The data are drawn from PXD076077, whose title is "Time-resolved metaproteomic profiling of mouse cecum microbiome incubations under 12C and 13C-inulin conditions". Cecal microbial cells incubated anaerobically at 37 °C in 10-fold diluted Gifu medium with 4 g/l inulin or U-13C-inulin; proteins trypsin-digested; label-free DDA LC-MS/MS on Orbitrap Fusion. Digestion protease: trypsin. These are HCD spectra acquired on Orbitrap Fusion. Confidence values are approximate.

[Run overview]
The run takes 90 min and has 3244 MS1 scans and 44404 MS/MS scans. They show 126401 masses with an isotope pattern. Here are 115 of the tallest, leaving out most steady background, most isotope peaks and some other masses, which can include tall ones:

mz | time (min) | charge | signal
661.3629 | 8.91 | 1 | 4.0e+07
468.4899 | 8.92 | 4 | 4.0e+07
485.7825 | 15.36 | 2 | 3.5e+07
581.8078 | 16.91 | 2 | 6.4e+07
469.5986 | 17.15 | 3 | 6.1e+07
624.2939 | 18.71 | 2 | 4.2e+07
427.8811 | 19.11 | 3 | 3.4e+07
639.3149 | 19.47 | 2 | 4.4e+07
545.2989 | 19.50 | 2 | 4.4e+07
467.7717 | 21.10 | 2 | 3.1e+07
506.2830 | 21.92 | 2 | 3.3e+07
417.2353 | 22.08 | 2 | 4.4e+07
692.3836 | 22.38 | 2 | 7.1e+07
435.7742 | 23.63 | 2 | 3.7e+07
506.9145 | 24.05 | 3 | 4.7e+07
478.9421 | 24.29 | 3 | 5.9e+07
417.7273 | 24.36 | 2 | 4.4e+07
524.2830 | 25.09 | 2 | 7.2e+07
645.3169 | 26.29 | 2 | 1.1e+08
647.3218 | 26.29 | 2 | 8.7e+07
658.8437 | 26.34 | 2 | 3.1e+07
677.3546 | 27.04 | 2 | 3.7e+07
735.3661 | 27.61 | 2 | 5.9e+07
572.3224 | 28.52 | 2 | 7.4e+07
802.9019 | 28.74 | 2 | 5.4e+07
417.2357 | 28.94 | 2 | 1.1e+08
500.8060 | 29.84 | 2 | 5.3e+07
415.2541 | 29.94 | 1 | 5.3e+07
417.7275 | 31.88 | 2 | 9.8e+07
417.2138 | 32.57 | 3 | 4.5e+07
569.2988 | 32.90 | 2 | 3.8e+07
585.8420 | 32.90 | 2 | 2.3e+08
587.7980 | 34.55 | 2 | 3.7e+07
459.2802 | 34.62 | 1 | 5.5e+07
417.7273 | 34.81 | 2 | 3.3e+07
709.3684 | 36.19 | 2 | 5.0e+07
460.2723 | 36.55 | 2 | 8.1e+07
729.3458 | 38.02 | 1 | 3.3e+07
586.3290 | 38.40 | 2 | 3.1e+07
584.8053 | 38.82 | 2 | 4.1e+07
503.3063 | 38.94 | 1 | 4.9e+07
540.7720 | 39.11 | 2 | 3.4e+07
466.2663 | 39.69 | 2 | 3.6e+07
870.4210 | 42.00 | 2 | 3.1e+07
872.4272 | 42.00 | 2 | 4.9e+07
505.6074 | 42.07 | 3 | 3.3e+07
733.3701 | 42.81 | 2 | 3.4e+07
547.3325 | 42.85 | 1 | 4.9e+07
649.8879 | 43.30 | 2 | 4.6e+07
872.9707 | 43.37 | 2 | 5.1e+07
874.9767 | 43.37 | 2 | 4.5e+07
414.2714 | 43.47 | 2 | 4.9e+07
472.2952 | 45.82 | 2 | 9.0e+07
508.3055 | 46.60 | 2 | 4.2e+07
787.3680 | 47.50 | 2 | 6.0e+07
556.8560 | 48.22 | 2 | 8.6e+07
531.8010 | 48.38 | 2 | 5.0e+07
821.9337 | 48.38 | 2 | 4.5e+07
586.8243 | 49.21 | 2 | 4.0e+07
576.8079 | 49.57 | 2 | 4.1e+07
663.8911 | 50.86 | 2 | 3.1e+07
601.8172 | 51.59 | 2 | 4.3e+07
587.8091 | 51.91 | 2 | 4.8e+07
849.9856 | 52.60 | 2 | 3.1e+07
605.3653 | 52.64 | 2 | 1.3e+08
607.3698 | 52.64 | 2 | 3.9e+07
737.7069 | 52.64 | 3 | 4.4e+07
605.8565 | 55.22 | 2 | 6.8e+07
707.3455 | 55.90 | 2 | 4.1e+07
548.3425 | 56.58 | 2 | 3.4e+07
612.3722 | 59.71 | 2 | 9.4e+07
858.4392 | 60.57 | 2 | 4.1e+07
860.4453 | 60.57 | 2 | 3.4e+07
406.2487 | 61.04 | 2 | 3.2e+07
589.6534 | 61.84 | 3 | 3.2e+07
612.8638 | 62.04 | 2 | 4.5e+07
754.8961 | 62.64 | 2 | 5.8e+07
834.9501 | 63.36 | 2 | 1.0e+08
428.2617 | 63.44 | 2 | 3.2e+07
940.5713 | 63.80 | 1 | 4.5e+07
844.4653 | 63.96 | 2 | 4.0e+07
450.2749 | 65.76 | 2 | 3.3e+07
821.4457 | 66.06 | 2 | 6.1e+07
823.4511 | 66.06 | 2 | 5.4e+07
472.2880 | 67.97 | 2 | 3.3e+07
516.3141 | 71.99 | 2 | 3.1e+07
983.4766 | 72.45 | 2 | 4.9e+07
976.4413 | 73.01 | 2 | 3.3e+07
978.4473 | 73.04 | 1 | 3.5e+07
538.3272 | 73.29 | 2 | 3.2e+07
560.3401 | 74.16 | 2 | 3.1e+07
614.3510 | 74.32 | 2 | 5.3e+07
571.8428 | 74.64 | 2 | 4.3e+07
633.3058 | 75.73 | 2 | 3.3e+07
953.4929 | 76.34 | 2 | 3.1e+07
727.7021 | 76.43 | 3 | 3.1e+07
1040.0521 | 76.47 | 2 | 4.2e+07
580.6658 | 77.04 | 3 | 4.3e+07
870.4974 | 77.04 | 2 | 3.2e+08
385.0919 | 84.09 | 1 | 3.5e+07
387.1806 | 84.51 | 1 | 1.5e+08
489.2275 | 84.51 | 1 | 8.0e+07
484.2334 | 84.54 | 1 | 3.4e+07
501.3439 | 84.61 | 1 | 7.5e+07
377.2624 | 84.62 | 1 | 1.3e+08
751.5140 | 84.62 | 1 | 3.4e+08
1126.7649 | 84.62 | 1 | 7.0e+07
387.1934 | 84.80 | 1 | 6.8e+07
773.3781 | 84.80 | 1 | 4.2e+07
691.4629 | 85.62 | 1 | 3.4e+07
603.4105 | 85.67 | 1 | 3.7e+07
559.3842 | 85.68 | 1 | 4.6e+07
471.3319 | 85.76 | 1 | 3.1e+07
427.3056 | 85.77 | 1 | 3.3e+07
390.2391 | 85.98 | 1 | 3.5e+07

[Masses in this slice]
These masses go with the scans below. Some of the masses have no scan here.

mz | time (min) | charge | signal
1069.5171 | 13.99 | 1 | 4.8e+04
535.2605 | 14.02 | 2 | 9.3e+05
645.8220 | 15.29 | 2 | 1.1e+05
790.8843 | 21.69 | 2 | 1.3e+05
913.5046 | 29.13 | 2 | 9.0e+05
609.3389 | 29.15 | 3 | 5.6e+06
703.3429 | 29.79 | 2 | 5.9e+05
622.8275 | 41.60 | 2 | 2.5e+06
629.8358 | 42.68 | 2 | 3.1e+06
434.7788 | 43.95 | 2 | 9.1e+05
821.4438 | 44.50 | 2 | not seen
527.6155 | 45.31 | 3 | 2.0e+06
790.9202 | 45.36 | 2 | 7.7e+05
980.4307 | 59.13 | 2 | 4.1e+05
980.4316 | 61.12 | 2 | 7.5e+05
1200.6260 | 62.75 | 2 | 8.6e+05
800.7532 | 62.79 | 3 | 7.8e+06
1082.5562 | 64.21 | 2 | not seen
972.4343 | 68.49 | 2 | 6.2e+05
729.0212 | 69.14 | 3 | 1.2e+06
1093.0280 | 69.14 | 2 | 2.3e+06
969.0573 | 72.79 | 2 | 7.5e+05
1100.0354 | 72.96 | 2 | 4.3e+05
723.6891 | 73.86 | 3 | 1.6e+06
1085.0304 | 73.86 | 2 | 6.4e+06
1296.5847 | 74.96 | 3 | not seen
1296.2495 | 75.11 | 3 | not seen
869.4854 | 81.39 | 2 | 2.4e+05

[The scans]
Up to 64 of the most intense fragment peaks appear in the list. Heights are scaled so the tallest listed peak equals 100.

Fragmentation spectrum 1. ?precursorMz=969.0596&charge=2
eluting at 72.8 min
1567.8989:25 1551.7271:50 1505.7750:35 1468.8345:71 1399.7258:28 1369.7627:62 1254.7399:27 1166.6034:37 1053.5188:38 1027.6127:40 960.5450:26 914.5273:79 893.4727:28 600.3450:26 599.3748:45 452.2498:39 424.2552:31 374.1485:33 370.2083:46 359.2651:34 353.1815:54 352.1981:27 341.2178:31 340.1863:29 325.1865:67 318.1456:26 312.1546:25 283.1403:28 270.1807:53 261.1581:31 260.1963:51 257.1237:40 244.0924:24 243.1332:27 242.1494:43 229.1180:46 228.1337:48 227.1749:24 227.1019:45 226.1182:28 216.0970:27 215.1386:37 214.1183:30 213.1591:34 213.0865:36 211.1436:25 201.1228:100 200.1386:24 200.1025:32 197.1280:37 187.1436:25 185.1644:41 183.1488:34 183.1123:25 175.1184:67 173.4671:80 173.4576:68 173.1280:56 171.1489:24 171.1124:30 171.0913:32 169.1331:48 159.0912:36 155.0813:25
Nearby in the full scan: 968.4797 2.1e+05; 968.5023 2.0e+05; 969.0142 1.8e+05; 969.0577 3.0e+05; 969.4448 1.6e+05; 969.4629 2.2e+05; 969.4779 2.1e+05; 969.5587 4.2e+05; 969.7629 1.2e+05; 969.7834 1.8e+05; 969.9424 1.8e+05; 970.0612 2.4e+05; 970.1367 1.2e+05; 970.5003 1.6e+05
Fragment annotation: b2 200.1025, int(AGL) 242.1494, b3 257.1237, y2 260.1963, int(GLV) 270.1807, int(NLL) 341.2178, b4-H2O 352.1981, b4-NH3 353.1815, y3 359.2651, b4 370.2083, b5-NH3 452.2498, b9-NH3 893.4727, y8 914.5273, parent-NH3^2 960.5450, y9 1027.6127, y11 1254.7399, y12 1369.7627, y13 1468.8345, y14 1567.8989
Leading candidate: QAGLVVDNLLGQQEIVIK
Posterior probability: 0.99

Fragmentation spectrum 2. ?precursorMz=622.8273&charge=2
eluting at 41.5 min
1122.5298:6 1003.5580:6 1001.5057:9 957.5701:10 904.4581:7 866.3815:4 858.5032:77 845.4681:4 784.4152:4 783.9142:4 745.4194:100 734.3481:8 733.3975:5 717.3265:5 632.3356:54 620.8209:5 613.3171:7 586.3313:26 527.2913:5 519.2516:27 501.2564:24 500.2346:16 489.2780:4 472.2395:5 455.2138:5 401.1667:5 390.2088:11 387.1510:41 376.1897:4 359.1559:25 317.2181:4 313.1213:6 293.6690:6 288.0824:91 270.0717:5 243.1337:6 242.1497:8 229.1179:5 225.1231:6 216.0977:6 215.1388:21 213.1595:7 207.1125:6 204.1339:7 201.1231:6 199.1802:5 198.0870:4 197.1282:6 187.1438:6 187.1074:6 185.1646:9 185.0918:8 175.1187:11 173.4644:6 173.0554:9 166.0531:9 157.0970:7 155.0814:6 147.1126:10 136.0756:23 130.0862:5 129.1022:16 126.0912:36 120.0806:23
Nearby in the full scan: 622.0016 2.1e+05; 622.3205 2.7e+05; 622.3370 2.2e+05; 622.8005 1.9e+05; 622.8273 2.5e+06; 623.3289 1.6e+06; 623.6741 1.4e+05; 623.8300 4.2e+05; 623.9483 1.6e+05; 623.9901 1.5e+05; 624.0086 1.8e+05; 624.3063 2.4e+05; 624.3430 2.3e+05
Fragment annotation: b2 173.0554, y1 175.1187, int(VI-CO) 185.1646, int(NT-H2O) 198.0870, int(VI) 213.1595, int(LE-CO) 215.1388, int(NT) 216.0977, int(LE-H2O) 225.1231, int(LE) 243.1337, b3-H2O 270.0717, b3 288.0824, a4 359.1559, b4 387.1510, y3 390.2088, a5 472.2395, b5 500.2346, y4 519.2516, b6 613.3171, y5 632.3356, y6 745.4194, y7 858.5032, y8 957.5701
Leading candidate: DGDVILLENTR
Posterior probability: 0.99

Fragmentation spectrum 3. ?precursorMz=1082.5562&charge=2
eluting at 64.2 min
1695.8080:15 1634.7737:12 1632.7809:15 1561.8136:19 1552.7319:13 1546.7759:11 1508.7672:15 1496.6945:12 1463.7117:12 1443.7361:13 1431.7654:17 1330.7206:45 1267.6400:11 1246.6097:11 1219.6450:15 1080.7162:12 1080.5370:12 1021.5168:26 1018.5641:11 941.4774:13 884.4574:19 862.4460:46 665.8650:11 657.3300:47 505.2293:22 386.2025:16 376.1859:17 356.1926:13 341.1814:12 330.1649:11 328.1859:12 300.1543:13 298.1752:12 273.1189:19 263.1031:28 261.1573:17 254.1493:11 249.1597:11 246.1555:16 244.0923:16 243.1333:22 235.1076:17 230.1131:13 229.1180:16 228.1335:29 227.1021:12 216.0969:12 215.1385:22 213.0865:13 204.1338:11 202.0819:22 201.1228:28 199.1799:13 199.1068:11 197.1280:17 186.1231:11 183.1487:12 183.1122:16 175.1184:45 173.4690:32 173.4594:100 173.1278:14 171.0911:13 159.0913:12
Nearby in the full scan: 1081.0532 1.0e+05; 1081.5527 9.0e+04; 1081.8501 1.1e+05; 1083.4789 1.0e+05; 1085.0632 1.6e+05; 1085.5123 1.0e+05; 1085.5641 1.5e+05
Fragment annotation: y1 175.1184, a2 235.1076, y2 246.1555, b2 263.1031, int(TPV) 298.1752, int(VET) 330.1649, b3 376.1859, b4 505.2293, y7 657.3300, y13^2 665.8650, y9 884.4574, y10 1021.5168, y13 1330.7206, y14 1431.7654
Leading candidate: DFLEVETPVLHNIPGGAEAR
Posterior probability: 0.99

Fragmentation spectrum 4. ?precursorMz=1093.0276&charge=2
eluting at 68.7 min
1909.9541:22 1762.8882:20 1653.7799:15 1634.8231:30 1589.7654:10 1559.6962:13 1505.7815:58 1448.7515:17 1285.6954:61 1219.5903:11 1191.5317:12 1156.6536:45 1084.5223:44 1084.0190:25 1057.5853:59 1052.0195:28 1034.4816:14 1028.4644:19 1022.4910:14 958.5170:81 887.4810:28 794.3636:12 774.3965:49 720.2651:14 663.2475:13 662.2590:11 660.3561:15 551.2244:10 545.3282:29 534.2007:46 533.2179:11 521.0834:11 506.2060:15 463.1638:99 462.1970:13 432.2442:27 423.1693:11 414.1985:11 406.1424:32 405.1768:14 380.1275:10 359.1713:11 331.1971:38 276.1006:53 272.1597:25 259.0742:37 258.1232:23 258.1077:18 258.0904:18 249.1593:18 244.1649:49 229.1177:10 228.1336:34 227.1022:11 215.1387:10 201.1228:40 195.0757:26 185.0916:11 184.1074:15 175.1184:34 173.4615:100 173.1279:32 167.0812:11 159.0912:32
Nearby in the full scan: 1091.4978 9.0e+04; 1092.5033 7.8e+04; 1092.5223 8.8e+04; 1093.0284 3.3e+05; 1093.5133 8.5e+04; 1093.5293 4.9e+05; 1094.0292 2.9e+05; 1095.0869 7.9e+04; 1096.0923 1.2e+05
Fragment annotation: int(SP-H2O) 167.0812, int(SP) 185.0916, int(EV-CO) 201.1228, int(LT) 215.1387, int(IN) 228.1336, int(EV) 229.1177, y2 244.1649, b2-H2O 258.0904, int(GAE) 258.1077, b2-NH3 259.0742, b2 276.1006, y3 331.1971, b3-CH4SO 359.1713, int(FGAE) 405.1768, b3-NH3 406.1424, int(AIND) 414.1985, b3 423.1693, y4 432.2442, b4-NH3 463.1638, b5-H2O 533.2179, b5-NH3 534.2007, y5 545.3282, b5 551.2244, y6 660.3561, b6-H2O 662.2590, b6-NH3 663.2475, b7-NH3 720.2651, y7 774.3965, y8 887.4810, y9 958.5170, y10 1057.5853, parent-H2O^2 1084.0190, parent-H2O^2 13C 1084.5223, y11 1156.6536, y12 1285.6954, y13 1448.7515, y14 1505.7815, y15 1634.8231, y17 1762.8882, y18 1909.9541
Leading candidate: QM(+15.99)FGAEGYEVVAINDLTSPK
Posterior probability: 0.99

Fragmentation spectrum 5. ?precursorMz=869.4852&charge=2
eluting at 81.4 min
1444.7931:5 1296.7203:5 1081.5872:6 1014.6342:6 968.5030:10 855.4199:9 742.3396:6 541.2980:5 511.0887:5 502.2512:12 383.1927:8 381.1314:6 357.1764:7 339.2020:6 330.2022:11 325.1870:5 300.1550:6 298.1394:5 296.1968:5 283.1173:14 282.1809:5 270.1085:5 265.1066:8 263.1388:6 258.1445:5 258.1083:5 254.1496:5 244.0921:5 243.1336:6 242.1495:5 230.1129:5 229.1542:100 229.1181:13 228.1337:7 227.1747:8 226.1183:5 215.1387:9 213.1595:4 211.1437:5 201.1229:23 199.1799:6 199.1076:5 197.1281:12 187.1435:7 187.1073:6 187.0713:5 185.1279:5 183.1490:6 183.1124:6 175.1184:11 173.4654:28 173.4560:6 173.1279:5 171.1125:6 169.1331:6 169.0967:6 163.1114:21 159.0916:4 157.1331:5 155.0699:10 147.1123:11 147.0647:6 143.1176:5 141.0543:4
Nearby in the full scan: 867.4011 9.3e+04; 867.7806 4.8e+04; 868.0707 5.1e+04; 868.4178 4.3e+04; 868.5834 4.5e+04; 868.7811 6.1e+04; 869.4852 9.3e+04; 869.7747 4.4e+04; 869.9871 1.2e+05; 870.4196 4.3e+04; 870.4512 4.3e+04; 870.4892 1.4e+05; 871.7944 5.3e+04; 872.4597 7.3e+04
Fragment annotation: a2 157.1331, b2 185.1279, y2-H2O 211.1437, y2 229.1542, b3 242.1495, int(AGD) 244.0921, int(AGE) 258.1083, int(GEI) 300.1550, y3 330.2022, b4 357.1764, b9 742.3396, b10 855.4199, b11 968.5030, b12 1081.5872
Leading candidate: LAGDAGAGEILLLDVTPL
Posterior probability: 0.99

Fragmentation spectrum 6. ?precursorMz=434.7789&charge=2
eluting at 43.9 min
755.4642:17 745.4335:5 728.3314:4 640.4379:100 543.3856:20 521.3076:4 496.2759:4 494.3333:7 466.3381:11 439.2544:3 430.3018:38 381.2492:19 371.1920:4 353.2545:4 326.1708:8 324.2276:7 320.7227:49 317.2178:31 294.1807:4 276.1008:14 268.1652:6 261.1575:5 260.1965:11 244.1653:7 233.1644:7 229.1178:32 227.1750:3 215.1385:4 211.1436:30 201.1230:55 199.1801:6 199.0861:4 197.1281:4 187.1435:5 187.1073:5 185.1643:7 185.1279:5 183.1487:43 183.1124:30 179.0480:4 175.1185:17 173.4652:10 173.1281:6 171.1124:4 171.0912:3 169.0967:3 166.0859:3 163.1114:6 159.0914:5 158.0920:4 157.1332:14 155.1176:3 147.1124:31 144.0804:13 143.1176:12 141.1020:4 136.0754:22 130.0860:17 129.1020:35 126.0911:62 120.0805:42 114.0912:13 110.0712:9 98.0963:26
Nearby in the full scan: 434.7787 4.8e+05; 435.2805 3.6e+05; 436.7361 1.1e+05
Fragment annotation: y1-H2O 129.1020, y1-NH3 130.0860, int(IG-CO) 143.1176, y1 147.1124, int(IG) 171.1124, int(PL-CO) 183.1487, int(LI-CO) 199.1801, a2 201.1230, int(PL) 211.1436, int(LI) 227.1750, b2 229.1178, y2 260.1965, y3 317.2178, y6^2 320.7227, int(PLI) 324.2276, b3 326.1708, int(PLIG) 381.2492, y4 430.3018, b4 439.2544, int(PLIGL) 494.3333, y5 543.3856, y6 640.4379, y7 755.4642
Leading candidate: IDPLIGLK
Posterior probability: 0.80
Not ruled out: IDPLLGLK [0.15]
These differ only by I and L, which have the same mass.

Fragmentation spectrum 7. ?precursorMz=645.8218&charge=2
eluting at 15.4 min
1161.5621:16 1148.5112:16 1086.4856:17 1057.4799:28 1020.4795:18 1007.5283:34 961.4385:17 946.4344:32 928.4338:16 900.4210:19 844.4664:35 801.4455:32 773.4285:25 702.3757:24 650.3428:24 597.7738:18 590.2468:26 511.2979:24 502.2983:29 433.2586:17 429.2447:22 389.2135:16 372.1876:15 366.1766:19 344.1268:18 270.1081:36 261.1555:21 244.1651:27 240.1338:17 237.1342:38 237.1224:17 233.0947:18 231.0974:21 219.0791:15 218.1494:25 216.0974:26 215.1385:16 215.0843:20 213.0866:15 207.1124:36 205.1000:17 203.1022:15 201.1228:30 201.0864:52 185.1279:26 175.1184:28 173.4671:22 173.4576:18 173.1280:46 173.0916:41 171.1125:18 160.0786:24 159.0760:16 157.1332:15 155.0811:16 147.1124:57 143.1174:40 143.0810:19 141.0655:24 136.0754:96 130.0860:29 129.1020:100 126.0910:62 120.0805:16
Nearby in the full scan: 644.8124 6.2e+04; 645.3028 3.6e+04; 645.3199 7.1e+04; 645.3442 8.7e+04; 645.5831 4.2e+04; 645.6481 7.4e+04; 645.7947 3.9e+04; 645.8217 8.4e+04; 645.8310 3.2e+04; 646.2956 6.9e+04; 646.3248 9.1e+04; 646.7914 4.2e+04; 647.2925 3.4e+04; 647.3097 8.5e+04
Fragment annotation: y1-H2O 129.1020, y1-NH3 130.0860, y1 147.1124, a2 205.1000, b2-H2O 215.0843, b2 233.0947, y2 261.1555, b3-H2O 344.1268, y3-NH3 372.1876, y3 389.2135, y4 502.2983, y7 801.4455
Leading candidate: MTEQGEIIQNK
Posterior probability: 0.99

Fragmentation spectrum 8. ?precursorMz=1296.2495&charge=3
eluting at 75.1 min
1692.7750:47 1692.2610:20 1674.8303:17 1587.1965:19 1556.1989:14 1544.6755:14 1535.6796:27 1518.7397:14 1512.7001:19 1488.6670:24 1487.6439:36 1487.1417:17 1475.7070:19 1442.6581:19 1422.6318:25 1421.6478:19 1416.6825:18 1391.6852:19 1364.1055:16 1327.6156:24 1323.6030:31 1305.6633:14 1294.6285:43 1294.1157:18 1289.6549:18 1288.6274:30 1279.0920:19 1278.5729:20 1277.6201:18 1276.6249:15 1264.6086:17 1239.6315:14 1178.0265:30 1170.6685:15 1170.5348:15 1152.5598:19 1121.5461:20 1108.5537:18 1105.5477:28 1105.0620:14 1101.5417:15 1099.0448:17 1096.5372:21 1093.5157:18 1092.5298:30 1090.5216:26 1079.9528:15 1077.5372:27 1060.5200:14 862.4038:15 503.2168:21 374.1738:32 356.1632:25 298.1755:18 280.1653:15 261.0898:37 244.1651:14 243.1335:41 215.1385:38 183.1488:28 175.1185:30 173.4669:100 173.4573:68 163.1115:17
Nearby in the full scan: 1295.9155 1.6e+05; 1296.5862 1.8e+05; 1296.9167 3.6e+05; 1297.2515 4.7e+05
Fragment annotation: a2 215.1385, b2 243.1335, int(PIS-H2O) 280.1653, int(PIS) 298.1755, b3-H2O 356.1632, b3 374.1738, b4 503.2168, y8 862.4038, y20^2 1079.9528, y22^2 1178.0265, y12 1323.6030, y26^2 1364.1055, y28^2 1487.1417, y28^2 13C 1487.6439, y14 1535.6796, y30^2 1587.1965, y32^2 1692.2610, y32^2 13C 1692.7750
Leading candidate: ELMEPISIMDGDSLPVSAFM(+15.99)GNPDGQFEHGASAYEK as its M+1 isotope
Posterior probability: 0.90

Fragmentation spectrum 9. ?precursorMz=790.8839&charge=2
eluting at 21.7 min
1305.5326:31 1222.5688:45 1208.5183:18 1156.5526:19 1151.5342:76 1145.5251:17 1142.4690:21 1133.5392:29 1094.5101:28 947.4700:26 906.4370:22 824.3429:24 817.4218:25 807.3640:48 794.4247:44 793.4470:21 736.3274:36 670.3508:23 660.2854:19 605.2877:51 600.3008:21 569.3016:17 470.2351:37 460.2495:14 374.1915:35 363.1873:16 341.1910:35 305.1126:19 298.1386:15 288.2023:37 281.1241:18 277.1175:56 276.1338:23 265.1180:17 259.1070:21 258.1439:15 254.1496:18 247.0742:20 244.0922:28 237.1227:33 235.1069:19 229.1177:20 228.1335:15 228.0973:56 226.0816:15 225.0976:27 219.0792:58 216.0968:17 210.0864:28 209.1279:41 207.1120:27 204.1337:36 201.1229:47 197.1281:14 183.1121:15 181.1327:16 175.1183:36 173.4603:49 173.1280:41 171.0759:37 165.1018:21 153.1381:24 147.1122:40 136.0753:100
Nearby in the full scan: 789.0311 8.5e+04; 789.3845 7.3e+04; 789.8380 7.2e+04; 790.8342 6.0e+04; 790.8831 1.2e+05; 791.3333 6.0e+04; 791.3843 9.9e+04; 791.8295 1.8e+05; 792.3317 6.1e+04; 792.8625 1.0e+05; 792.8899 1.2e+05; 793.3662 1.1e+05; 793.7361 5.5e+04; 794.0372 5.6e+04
Fragment annotation: y1 147.1122, int(AGS) 216.0968, b3-H2O 228.0973, y2-H2O 258.1439, y3 363.1873, y6 605.2877, y7 736.3274, y8 807.3640, y9 906.4370, y11 1094.5101, y12 1151.5342, y13 1222.5688
Leading candidate: GTSLAGSTVAMGGQSEK
Posterior probability: 0.99

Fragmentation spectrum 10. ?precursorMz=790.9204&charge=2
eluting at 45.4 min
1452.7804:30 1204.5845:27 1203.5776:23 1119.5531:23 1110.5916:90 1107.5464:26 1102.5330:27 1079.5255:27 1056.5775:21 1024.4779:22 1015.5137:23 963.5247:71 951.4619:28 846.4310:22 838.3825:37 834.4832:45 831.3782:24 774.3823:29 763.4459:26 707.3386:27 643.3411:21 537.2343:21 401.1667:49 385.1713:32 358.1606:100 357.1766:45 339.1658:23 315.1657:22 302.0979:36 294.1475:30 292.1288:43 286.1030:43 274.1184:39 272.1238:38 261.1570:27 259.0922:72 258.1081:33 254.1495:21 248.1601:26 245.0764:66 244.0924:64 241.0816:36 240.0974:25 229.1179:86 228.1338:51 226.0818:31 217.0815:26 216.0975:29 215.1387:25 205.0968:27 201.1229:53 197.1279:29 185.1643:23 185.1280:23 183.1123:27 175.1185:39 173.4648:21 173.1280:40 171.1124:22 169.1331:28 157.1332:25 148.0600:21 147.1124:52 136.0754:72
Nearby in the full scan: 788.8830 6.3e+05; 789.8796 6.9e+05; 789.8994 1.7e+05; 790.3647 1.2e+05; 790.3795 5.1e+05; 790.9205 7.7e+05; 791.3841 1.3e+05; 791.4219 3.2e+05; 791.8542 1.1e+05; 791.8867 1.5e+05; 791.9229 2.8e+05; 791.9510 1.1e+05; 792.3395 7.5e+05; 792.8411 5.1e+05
Fragment annotation: imm Y 136.0754, y1 147.1124, a2 201.1229, b2 229.1179, y2 248.1601, b3 358.1606, y6 763.4459, y7 834.4832, y8 963.5247, y9 1110.5916, b9-H2O 1119.5531
Leading candidate: LDELFEAYRPVTK
Posterior probability: 0.99
Apparently also in the isolation window: VGDEVQIM(+15.99)GLGADMK/2 at m/z 789.88, with b3 272.1238, b4 401.1667, y8 838.3825, y9 951.4619, y10 1079.5255

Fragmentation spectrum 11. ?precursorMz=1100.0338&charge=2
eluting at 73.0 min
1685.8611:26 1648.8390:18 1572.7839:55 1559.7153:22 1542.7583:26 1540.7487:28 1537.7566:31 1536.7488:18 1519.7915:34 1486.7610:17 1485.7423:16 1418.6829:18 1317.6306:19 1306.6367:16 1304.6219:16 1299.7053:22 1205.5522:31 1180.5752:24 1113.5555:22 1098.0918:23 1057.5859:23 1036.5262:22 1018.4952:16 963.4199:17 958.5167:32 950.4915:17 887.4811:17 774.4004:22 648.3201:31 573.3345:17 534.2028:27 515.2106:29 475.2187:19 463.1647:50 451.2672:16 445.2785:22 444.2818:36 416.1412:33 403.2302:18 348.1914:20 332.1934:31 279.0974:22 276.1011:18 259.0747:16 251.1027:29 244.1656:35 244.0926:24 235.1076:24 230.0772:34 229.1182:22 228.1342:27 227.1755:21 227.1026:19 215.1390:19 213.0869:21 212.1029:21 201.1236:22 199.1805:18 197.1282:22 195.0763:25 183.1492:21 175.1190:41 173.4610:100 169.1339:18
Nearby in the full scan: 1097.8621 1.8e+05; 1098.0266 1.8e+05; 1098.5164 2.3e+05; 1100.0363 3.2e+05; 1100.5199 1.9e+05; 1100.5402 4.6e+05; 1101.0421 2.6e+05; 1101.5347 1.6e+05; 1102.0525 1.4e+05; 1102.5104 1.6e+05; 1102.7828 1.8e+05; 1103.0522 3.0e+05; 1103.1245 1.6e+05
Fragment annotation: b2-CH4SO 212.1029, y2 244.1656, b2-NH3 259.0747, b2 276.1011, b4-NH3 463.1647, b5-NH3 534.2028, y7 774.4004, y8 887.4811, y9 958.5167, y10 1057.5859, y12 1299.7053, y14 1519.7915, y15 1648.8390
Leading candidate: QM(+15.99)FGAEGYE(+14.02)VVAINDLTSPK
Posterior probability: 0.40
Not ruled out: other [0.60]

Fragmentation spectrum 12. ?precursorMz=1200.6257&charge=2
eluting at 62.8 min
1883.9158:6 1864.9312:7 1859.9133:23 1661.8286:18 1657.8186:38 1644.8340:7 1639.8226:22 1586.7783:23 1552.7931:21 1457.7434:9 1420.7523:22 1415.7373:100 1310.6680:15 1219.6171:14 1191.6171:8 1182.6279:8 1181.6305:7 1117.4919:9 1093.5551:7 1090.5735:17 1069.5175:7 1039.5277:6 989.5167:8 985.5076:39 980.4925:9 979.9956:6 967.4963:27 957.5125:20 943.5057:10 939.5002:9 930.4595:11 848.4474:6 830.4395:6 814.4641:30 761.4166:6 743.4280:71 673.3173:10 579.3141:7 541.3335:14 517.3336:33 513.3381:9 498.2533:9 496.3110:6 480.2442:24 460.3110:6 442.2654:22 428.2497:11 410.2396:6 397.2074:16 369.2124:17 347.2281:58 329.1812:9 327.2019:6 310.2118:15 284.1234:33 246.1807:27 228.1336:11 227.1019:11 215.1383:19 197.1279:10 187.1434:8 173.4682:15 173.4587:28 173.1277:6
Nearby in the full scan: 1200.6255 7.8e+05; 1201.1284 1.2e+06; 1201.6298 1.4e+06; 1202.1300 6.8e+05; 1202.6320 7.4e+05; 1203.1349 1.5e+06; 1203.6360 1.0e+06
Fragment annotation: a2 187.1434, b2-H2O 197.1279, b2 215.1383, int(PE) 227.1019, int(LN) 228.1336, y2 246.1807, int(PEG) 284.1234, b3-H2O 310.2118, int(LNV) 327.2019, int(TLN) 329.1812, y3 347.2281, int(PEGI) 397.2074, int(TLNV) 428.2497, b4 442.2654, y4 460.3110, int(PEGIT) 498.2533, a5 513.3381, y5 517.3336, b5 541.3335, int(PVEFEA) 673.3173, y7 743.4280, b7 761.4166, y8 814.4641, b8-H2O 830.4395, b8 848.4474, y17^2 930.4595, y9 943.5057, a9 957.5125, b9-H2O 967.4963, y18^2 979.9956, y18^2 13C 980.4925, b9 985.5076, b20-NH3^2 1069.5175, y10 1090.5735, y20^2 1093.5551, b11 1181.6305, b11 13C 1182.6279, parent-H2O^2 1191.6171, y11 1219.6171, b12 1310.6680, y13 1415.7373, b13 1457.7434, y14 1552.7931, b14 1586.7783, y15 1639.8226, b15 1657.8186, y17 1859.9133, b17 1883.9158
Leading candidate: LTLNVGYSHPVEFEAPEGITVK
Posterior probability: 0.99

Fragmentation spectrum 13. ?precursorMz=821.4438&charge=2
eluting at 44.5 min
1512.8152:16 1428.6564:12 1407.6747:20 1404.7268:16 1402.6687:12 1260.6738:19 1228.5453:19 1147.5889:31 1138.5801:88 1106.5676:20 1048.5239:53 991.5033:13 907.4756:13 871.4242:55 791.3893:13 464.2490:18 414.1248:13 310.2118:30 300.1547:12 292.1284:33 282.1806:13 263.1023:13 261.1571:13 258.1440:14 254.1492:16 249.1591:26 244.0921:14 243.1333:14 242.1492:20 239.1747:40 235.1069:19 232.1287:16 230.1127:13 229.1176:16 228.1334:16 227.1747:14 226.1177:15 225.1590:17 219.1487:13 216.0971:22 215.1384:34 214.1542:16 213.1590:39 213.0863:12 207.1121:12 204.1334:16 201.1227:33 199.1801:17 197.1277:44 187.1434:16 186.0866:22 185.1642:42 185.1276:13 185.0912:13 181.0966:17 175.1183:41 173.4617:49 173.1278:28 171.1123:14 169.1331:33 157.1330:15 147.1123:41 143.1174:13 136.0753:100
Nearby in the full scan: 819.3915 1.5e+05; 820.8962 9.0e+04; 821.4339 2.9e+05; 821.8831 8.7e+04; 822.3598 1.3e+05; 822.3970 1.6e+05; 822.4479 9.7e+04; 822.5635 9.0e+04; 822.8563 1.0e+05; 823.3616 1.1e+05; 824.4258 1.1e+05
Fragment annotation: y1 175.1183, b2 186.0866, y7 791.3893, y9 991.5033, y10 1048.5239, y11 1147.5889, y12 1260.6738
Leading candidate: GQPVLVGTVAIESSER
Posterior probability: 0.90

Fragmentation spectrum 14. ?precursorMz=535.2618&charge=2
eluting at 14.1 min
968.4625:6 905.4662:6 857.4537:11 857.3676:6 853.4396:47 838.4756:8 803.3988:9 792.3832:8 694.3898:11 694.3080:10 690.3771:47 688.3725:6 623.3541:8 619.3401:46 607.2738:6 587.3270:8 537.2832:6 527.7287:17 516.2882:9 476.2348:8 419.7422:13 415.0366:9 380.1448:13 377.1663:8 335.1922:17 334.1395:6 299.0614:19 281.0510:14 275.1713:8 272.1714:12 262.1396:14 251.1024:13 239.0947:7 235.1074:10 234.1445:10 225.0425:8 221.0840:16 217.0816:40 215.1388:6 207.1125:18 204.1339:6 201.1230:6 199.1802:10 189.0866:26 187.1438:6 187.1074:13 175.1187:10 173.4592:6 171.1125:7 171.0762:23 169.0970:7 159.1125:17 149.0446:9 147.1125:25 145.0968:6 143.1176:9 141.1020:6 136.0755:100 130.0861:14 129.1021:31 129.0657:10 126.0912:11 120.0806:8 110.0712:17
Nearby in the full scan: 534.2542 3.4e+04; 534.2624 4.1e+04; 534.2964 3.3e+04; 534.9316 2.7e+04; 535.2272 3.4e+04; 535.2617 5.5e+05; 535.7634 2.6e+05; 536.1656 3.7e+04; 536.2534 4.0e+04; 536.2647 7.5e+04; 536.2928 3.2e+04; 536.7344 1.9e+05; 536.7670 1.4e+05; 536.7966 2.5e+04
Fragment annotation: int(AG) 129.0657, y1-H2O 129.1021, y1-NH3 130.0861, imm Y 136.0755, y1 147.1125, int(IT-CO) 187.1438, a2 189.0866, int(YA-CO) 207.1125, int(IT) 215.1388, b2 217.0816, y2 234.1445, int(YA) 235.1074, y3 335.1922, b3 380.1448, y6 619.3401, y7 690.3771, y8 853.4396, y9 968.4625
Leading candidate: TDYAGNITSK
Posterior probability: 0.99

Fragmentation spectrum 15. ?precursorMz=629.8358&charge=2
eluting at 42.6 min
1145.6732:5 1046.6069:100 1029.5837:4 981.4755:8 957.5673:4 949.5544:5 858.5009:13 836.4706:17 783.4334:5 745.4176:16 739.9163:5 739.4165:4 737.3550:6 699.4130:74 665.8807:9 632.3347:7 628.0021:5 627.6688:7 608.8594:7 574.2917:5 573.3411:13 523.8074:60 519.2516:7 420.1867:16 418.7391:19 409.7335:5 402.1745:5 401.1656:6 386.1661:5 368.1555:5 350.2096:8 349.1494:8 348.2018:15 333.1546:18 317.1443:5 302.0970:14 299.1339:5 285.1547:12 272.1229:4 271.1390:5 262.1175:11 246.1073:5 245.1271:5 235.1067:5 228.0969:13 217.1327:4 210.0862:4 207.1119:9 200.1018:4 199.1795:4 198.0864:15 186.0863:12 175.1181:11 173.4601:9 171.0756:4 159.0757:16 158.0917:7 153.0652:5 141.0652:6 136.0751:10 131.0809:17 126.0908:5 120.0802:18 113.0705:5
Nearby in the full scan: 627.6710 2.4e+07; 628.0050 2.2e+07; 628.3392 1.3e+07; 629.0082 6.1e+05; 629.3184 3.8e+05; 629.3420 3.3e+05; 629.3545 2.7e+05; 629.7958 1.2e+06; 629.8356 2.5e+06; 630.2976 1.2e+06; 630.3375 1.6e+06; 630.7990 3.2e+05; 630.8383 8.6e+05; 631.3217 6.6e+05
Fragment annotation: nothing assigned
Leading candidate: unidentified

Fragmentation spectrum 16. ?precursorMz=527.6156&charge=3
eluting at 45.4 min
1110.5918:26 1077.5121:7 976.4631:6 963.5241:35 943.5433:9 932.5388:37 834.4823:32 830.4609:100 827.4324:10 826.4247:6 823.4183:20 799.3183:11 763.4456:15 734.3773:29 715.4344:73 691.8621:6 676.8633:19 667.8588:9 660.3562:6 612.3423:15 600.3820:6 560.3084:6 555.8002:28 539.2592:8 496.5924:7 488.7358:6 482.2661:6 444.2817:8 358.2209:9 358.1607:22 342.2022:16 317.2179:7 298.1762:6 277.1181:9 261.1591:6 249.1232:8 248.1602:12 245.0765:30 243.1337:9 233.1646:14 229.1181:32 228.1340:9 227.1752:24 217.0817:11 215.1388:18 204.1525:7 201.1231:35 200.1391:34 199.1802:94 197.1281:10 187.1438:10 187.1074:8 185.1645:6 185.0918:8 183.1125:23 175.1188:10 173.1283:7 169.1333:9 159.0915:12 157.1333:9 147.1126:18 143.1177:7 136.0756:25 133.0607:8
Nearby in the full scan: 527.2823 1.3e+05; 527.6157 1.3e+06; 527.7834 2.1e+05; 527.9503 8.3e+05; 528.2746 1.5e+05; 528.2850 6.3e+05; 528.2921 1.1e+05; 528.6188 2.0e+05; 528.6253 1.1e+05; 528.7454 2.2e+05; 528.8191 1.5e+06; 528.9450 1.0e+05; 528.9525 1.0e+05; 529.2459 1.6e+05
Same neutral mass as scan 10, in a different charge state and at about the same time. Recurring here: that scan's b2, b3, y1, y2, y6, y7, y8 and y9.
Fragment annotation: imm Y 136.0756, y1 147.1126, a2 201.1231, b2 229.1181, y2 248.1602, int(PVT) 298.1762, b3 358.1607, y4 444.2817, y8^2 482.2661, y9^2 555.8002, y5 600.3820, y10^2 612.3423, y11-H2O^2 667.8588, y11^2 676.8633, y12^2 734.3773, y6 763.4456, y7 834.4823, y8 963.5241, y9 1110.5918
Leading candidate: LDELFEAYRPVTK
Posterior probability: 0.99

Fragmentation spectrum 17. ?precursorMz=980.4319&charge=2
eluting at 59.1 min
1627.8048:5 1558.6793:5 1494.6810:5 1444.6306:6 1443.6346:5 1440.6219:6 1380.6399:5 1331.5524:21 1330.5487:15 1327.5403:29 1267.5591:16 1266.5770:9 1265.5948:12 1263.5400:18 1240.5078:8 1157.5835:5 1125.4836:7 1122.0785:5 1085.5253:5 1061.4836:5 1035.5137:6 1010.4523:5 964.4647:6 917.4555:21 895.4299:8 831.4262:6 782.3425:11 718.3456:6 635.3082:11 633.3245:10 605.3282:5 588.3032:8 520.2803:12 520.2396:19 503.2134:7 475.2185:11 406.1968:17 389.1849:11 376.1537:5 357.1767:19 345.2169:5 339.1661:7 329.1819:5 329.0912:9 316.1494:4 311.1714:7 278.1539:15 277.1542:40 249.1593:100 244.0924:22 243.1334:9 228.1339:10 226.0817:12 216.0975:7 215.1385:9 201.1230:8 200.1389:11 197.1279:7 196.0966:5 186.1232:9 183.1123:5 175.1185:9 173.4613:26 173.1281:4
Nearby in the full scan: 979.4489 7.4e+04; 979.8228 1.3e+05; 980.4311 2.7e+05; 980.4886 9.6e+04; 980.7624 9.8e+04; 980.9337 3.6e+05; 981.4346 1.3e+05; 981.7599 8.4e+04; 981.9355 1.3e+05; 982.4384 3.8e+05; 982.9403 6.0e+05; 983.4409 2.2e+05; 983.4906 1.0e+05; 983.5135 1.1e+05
Fragment annotation: int(IS-CO) 173.1281, int(IS-H2O) 183.1123, int(NI-CO) 200.1389, int(IS) 201.1230, int(IE-CO) 215.1385, int(EN-CO) 216.0975, int(EN-H2O) 226.0817, int(NI) 228.1339, int(IE) 243.1334, int(EN) 244.0924, a2 249.1593, b2 277.1542, y2 278.1539, int(ISD) 316.1494, int(IEN-H2O) 339.1661, int(IEN) 357.1767, int(DIM(+15.99)) 376.1537, y3-H2O 389.1849, b3 406.1968, b4-NH3 503.2134, b4 520.2396, y4 520.2803, a5 605.3282, b5 633.3245, y5 635.3082, y6-CH4SO 718.3456, y6 782.3425, y7-CH4SO 831.4262, y7 895.4299, y8 1010.4523, y9-CH4SO 1061.4836, y9 1125.4836, y10 1240.5078, y11-CH4SO 1263.5400, y11 1327.5403, y12 1440.6219
Leading candidate: YIENISDDDIM(+15.99)DLEMK
Posterior probability: 0.99

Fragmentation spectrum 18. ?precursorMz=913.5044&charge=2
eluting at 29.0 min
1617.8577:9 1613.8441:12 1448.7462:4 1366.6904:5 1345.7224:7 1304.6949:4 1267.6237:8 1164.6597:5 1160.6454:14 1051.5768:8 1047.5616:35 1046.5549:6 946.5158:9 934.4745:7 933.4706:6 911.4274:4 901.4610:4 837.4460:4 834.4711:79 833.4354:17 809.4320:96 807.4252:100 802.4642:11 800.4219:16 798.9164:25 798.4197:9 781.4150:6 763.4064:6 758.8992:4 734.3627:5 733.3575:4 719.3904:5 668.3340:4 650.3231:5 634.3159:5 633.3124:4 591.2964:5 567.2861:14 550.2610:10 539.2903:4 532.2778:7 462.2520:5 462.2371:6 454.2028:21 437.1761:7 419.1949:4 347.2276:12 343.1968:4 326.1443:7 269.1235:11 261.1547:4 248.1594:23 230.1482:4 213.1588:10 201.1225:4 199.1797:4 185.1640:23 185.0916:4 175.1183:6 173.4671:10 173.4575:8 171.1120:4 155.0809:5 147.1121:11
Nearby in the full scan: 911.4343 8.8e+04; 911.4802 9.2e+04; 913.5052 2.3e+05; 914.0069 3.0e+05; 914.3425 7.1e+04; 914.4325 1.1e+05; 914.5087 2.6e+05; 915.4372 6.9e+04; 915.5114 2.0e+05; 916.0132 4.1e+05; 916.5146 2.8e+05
Fragment annotation: y1 147.1121, int(PG) 155.0809, a2 185.1640, int(VT) 201.1225, b2 213.1588, y2-H2O 230.1482, y2 248.1594, int(PGN) 269.1235, int(PGNG) 326.1443, int(QIT) 343.1968, y3 347.2276, int(PGNGQ) 454.2028, y4 462.2520, int(PGNGQI) 567.2861, y5 591.2964, y6 719.3904, y14^2 758.8992, b15-NH3^2 781.4150, y15-H2O^2 798.4197, y15-NH3^2 798.9164, y15^2 807.4252, y7 833.4354, y8 946.5158, y9 1047.5616, y10 1160.6454, y12 1345.7224, y15 1613.8441
Leading candidate: LVPGNGQITINKEDVTK
Posterior probability: 0.99

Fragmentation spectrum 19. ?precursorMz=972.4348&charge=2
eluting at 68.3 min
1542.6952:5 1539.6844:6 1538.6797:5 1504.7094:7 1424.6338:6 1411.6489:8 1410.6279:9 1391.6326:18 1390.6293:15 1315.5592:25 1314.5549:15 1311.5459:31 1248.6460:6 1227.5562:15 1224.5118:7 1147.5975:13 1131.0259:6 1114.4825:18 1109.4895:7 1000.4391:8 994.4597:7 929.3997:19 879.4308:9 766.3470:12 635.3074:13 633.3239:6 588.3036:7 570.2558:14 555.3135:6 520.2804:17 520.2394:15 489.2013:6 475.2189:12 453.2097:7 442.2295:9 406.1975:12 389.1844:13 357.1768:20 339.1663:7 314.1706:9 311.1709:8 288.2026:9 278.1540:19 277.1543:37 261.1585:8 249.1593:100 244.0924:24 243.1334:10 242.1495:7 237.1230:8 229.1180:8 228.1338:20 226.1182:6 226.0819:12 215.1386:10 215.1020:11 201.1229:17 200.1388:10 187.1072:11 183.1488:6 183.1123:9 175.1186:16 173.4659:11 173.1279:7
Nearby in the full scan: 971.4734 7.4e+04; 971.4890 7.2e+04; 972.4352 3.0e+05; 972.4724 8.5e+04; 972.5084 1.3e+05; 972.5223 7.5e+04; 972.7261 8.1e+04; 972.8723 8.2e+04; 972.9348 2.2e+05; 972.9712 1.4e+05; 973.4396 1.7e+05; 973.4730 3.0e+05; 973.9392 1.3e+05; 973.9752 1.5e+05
Against scan 17, the neutral mass is about 15.99 Da lighter. The peaks in common include scan 17's b2, b3, b4, b5, y2, y4 and y5. Moved by the same mass: that scan's y6 to 766.3470, y7 to 879.4308, y8 to 994.4597, y9 to 1109.4895, y10 to 1224.5118.
Fragment annotation: a2 249.1593, b2 277.1543, y2 278.1540, int(IEN-H2O) 339.1663, int(IEN) 357.1768, y3-H2O 389.1844, b3 406.1975, int(MDLE) 489.2013, b4 520.2394, y4 520.2804, b5 633.3239, y5 635.3074, y6 766.3470, y7 879.4308, y8 994.4597, y9 1109.4895, y10 1224.5118, y11 1311.5459, y12 1424.6338, y13 1538.6797, y13 13C 1539.6844
Leading candidate: YIENISDDDIMDLEMK
Posterior probability: 0.99

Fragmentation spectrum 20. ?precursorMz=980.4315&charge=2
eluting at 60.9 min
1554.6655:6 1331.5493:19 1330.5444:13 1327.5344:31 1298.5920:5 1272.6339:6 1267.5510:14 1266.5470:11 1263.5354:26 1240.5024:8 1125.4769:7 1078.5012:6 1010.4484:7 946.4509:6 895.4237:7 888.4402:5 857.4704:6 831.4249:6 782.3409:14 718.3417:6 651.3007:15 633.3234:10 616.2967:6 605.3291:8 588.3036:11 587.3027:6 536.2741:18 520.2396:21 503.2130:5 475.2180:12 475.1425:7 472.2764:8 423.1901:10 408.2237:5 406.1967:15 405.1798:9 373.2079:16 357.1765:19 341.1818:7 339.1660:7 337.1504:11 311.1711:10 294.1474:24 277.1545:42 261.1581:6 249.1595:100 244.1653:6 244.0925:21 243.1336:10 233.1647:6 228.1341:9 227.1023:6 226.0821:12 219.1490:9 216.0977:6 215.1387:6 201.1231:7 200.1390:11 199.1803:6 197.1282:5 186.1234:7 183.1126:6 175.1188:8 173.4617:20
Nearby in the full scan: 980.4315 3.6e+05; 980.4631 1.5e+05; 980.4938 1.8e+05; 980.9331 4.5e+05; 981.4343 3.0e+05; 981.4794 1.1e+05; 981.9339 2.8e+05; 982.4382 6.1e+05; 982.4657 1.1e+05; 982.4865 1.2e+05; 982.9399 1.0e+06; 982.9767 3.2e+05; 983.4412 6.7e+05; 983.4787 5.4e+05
Same precursor as scan 17, but 2 min later. A modification may sit on another residue here, which would move the fragments between the two sites. The peaks in common include scan 17's b4, b5, y6, y7, y8, y9, y10 and y11.
Fragment annotation: int(IS-H2O) 183.1126, int(NI-CO) 200.1390, int(IS) 201.1231, int(IE-CO) 215.1387, int(EN-CO) 216.0977, int(EN-H2O) 226.0821, int(NI) 228.1341, int(IE) 243.1336, int(EN) 244.0925, a2 249.1595, b2 277.1545, y2 294.1474, int(IEN-H2O) 339.1660, int(IEN) 357.1765, y3-H2O 405.1798, b3 406.1967, y3 423.1901, y4-CH4SO 472.2764, b4-NH3 503.2130, b4 520.2396, y4 536.2741, y5-CH4SO 587.3027, a5 605.3291, b5-NH3 616.2967, b5 633.3234, y5 651.3007, y6-CH4SO 718.3417, y6 782.3409, y7-CH4SO 831.4249, y7 895.4237, y8-CH4SO 946.4509, y8 1010.4484, y9 1125.4769, y10 1240.5024, y11-CH4SO 1263.5354, y11 1327.5344, y13 1554.6655
Leading candidate: YIENISDDDIMDLEM(+15.99)K
Posterior probability: 0.99

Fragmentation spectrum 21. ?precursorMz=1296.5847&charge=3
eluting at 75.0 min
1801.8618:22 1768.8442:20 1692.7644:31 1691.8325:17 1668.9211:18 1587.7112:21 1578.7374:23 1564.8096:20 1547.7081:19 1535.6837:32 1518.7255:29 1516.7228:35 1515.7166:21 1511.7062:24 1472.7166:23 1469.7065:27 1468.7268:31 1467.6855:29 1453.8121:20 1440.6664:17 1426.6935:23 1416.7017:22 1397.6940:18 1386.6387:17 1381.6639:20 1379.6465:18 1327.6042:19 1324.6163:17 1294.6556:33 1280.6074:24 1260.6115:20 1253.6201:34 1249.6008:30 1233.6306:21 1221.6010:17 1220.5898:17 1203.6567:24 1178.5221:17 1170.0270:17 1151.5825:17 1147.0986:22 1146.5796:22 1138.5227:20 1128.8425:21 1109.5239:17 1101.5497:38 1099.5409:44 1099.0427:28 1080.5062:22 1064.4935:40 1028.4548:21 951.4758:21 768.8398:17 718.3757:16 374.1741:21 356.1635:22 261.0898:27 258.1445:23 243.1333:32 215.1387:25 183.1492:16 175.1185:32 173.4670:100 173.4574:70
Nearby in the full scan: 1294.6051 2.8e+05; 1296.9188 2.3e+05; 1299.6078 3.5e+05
Fragment annotation: a2 215.1387, b2 243.1333, y2-H2O 258.1445, b3-H2O 356.1635, b3 374.1741, y19^2 1028.4548, y10 1138.5227, y22^2 1170.0270, y25^2 1327.6042, y14 1535.6837, b14 1547.7081
Leading candidate: ELMEPISIM(+15.99)DGDSLPVSAFMGNPDGQFEHGASAYEK as its M+2 isotope
Posterior probability: 0.60
Not ruled out: other [0.40]

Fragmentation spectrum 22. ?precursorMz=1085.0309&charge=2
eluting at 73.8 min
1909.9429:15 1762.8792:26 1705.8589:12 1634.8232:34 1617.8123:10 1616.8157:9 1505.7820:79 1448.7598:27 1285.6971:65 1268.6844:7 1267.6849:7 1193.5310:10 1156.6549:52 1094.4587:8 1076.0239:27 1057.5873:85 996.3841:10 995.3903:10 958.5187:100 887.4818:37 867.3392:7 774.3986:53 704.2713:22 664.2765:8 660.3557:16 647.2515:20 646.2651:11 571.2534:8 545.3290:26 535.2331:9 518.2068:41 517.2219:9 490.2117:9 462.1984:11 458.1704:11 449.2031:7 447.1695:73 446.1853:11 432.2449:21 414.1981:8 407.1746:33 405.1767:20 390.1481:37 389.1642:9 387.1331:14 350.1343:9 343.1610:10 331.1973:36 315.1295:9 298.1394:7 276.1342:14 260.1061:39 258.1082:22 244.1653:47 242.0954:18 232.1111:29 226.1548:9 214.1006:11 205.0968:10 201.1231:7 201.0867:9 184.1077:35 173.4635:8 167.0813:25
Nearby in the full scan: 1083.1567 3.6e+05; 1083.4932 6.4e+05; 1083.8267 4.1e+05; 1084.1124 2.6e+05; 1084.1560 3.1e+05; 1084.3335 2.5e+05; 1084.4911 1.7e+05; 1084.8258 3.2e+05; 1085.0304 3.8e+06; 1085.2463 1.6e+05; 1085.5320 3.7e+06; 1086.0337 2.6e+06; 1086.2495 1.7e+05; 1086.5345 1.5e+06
Against scan 4, this peptide measures about 15.99 Da lighter. Recurring here: that scan's y10, y11, y12, y13, y14, y15, y17 and y18. Moved by the same mass: that scan's b2 to 260.1061, b3 to 407.1746, b5 to 535.2331.
Fragment annotation: int(AE) 201.0867, int(FG) 205.0968, y2-H2O 226.1548, a2 232.1111, b2-H2O 242.0954, y2 244.1653, int(GAE) 258.1082, b2 260.1061, int(FGA) 276.1342, int(GAEG) 315.1295, y3 331.1973, int(IND) 343.1610, int(EGY) 350.1343, b3-H2O 389.1642, b3-NH3 390.1481, int(FGAE) 405.1767, b3 407.1746, int(AIND) 414.1981, y4 432.2449, b4-H2O 446.1853, b4-NH3 447.1695, int(GYEV) 449.2031, b5-H2O 517.2219, b5-NH3 518.2068, b5 535.2331, y5 545.3290, b6-H2O 646.2651, b6-NH3 647.2515, y6 660.3557, b6 664.2765, b7-NH3 704.2713, y7 774.3986, b8-NH3 867.3392, y8 887.4818, y9 958.5187, b9-H2O 995.3903, b9-NH3 996.3841, y10 1057.5873, parent-H2O^2 1076.0239, b10-H2O 1094.4587, y11 1156.6549, b11-H2O 1193.5310, y12-H2O 1267.6849, y12-H2O 13C 1268.6844, y12 1285.6971, y13 1448.7598, y14 1505.7820, y15-H2O 1616.8157, y15-NH3 1617.8123, y15 1634.8232, y16 1705.8589, y17 1762.8792, y18 1909.9429
Leading candidate: QMFGAEGYEVVAINDLTSPK
Posterior probability: 0.99

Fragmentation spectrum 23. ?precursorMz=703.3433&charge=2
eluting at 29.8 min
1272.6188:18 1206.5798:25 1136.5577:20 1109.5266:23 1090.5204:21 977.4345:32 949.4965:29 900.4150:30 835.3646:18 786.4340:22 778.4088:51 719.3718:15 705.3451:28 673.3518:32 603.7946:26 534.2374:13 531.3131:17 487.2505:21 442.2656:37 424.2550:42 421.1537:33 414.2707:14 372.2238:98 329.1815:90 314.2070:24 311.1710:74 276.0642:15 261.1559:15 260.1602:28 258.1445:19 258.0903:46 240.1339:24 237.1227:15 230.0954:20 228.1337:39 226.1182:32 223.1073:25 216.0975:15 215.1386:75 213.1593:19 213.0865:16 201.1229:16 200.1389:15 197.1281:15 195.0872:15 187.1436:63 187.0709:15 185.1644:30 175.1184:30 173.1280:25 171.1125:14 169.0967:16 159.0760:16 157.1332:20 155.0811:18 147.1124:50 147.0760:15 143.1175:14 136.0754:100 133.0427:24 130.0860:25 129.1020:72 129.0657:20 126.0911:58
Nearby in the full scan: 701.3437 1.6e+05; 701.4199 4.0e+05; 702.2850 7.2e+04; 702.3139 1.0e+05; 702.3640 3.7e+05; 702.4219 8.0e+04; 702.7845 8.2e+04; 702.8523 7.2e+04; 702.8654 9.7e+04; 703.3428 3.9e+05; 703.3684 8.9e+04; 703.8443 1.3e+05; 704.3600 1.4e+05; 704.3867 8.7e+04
Fragment annotation: b2 129.0657, y1-H2O 129.1020, y1-NH3 130.0860, imm C(cam) 133.0427, imm Y 136.0754, y1 147.1124, int(AAP) 240.1339, y2-NH3 258.1445, y3 372.2238, int(PC(+57.02)Y) 421.1537, y4 487.2505, int(PC(+57.02)YI) 534.2374, y10^2 603.7946, y6 673.3518, y7 786.4340, y8 949.4965, y9 1109.5266, y10 1206.5798
Leading candidate: GAAPC(+57.02)YISVDPQK
Posterior probability: 0.99

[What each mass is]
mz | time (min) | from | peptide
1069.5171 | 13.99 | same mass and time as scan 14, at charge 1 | TDYAGNITSK
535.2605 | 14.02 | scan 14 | TDYAGNITSK
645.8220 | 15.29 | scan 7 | MTEQGEIIQNK
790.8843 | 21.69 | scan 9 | GTSLAGSTVAMGGQSEK
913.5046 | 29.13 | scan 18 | LVPGNGQITINKEDVTK
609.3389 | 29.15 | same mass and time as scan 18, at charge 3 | LVPGNGQITINKEDVTK
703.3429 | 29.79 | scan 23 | GAAPC(+57.02)YISVDPQK
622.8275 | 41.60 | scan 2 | DGDVILLENTR
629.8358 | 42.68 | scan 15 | unlabelled
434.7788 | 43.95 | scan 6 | IDPLIGLK (I or L uncertain)
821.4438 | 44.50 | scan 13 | GQPVLVGTVAIESSER
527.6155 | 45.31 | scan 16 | LDELFEAYRPVTK
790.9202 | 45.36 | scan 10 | LDELFEAYRPVTK
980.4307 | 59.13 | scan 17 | YIENISDDDIM(+15.99)DLEMK
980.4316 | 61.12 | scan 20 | YIENISDDDIMDLEM(+15.99)K
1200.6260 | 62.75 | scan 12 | LTLNVGYSHPVEFEAPEGITVK
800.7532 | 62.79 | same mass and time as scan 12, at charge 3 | LTLNVGYSHPVEFEAPEGITVK
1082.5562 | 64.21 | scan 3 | DFLEVETPVLHNIPGGAEAR
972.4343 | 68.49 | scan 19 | YIENISDDDIMDLEMK
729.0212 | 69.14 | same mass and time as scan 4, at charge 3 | QM(+15.99)FGAEGYEVVAINDLTSPK
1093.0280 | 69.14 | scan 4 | QM(+15.99)FGAEGYEVVAINDLTSPK
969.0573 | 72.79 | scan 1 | QAGLVVDNLLGQQEIVIK
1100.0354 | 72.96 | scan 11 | QM(+15.99)FGAEGYE(+14.02)VVAINDLTSPK (only a guess)
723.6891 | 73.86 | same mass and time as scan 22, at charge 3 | QMFGAEGYEVVAINDLTSPK
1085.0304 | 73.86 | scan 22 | QMFGAEGYEVVAINDLTSPK
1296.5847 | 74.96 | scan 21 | ELMEPISIM(+15.99)DGDSLPVSAFMGNPDGQFEHGASAYEK as its M+2 isotope (uncertain)
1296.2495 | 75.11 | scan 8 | ELMEPISIMDGDSLPVSAFM(+15.99)GNPDGQFEHGASAYEK as its M+1 isotope
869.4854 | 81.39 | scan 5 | LAGDAGAGEILLLDVTPL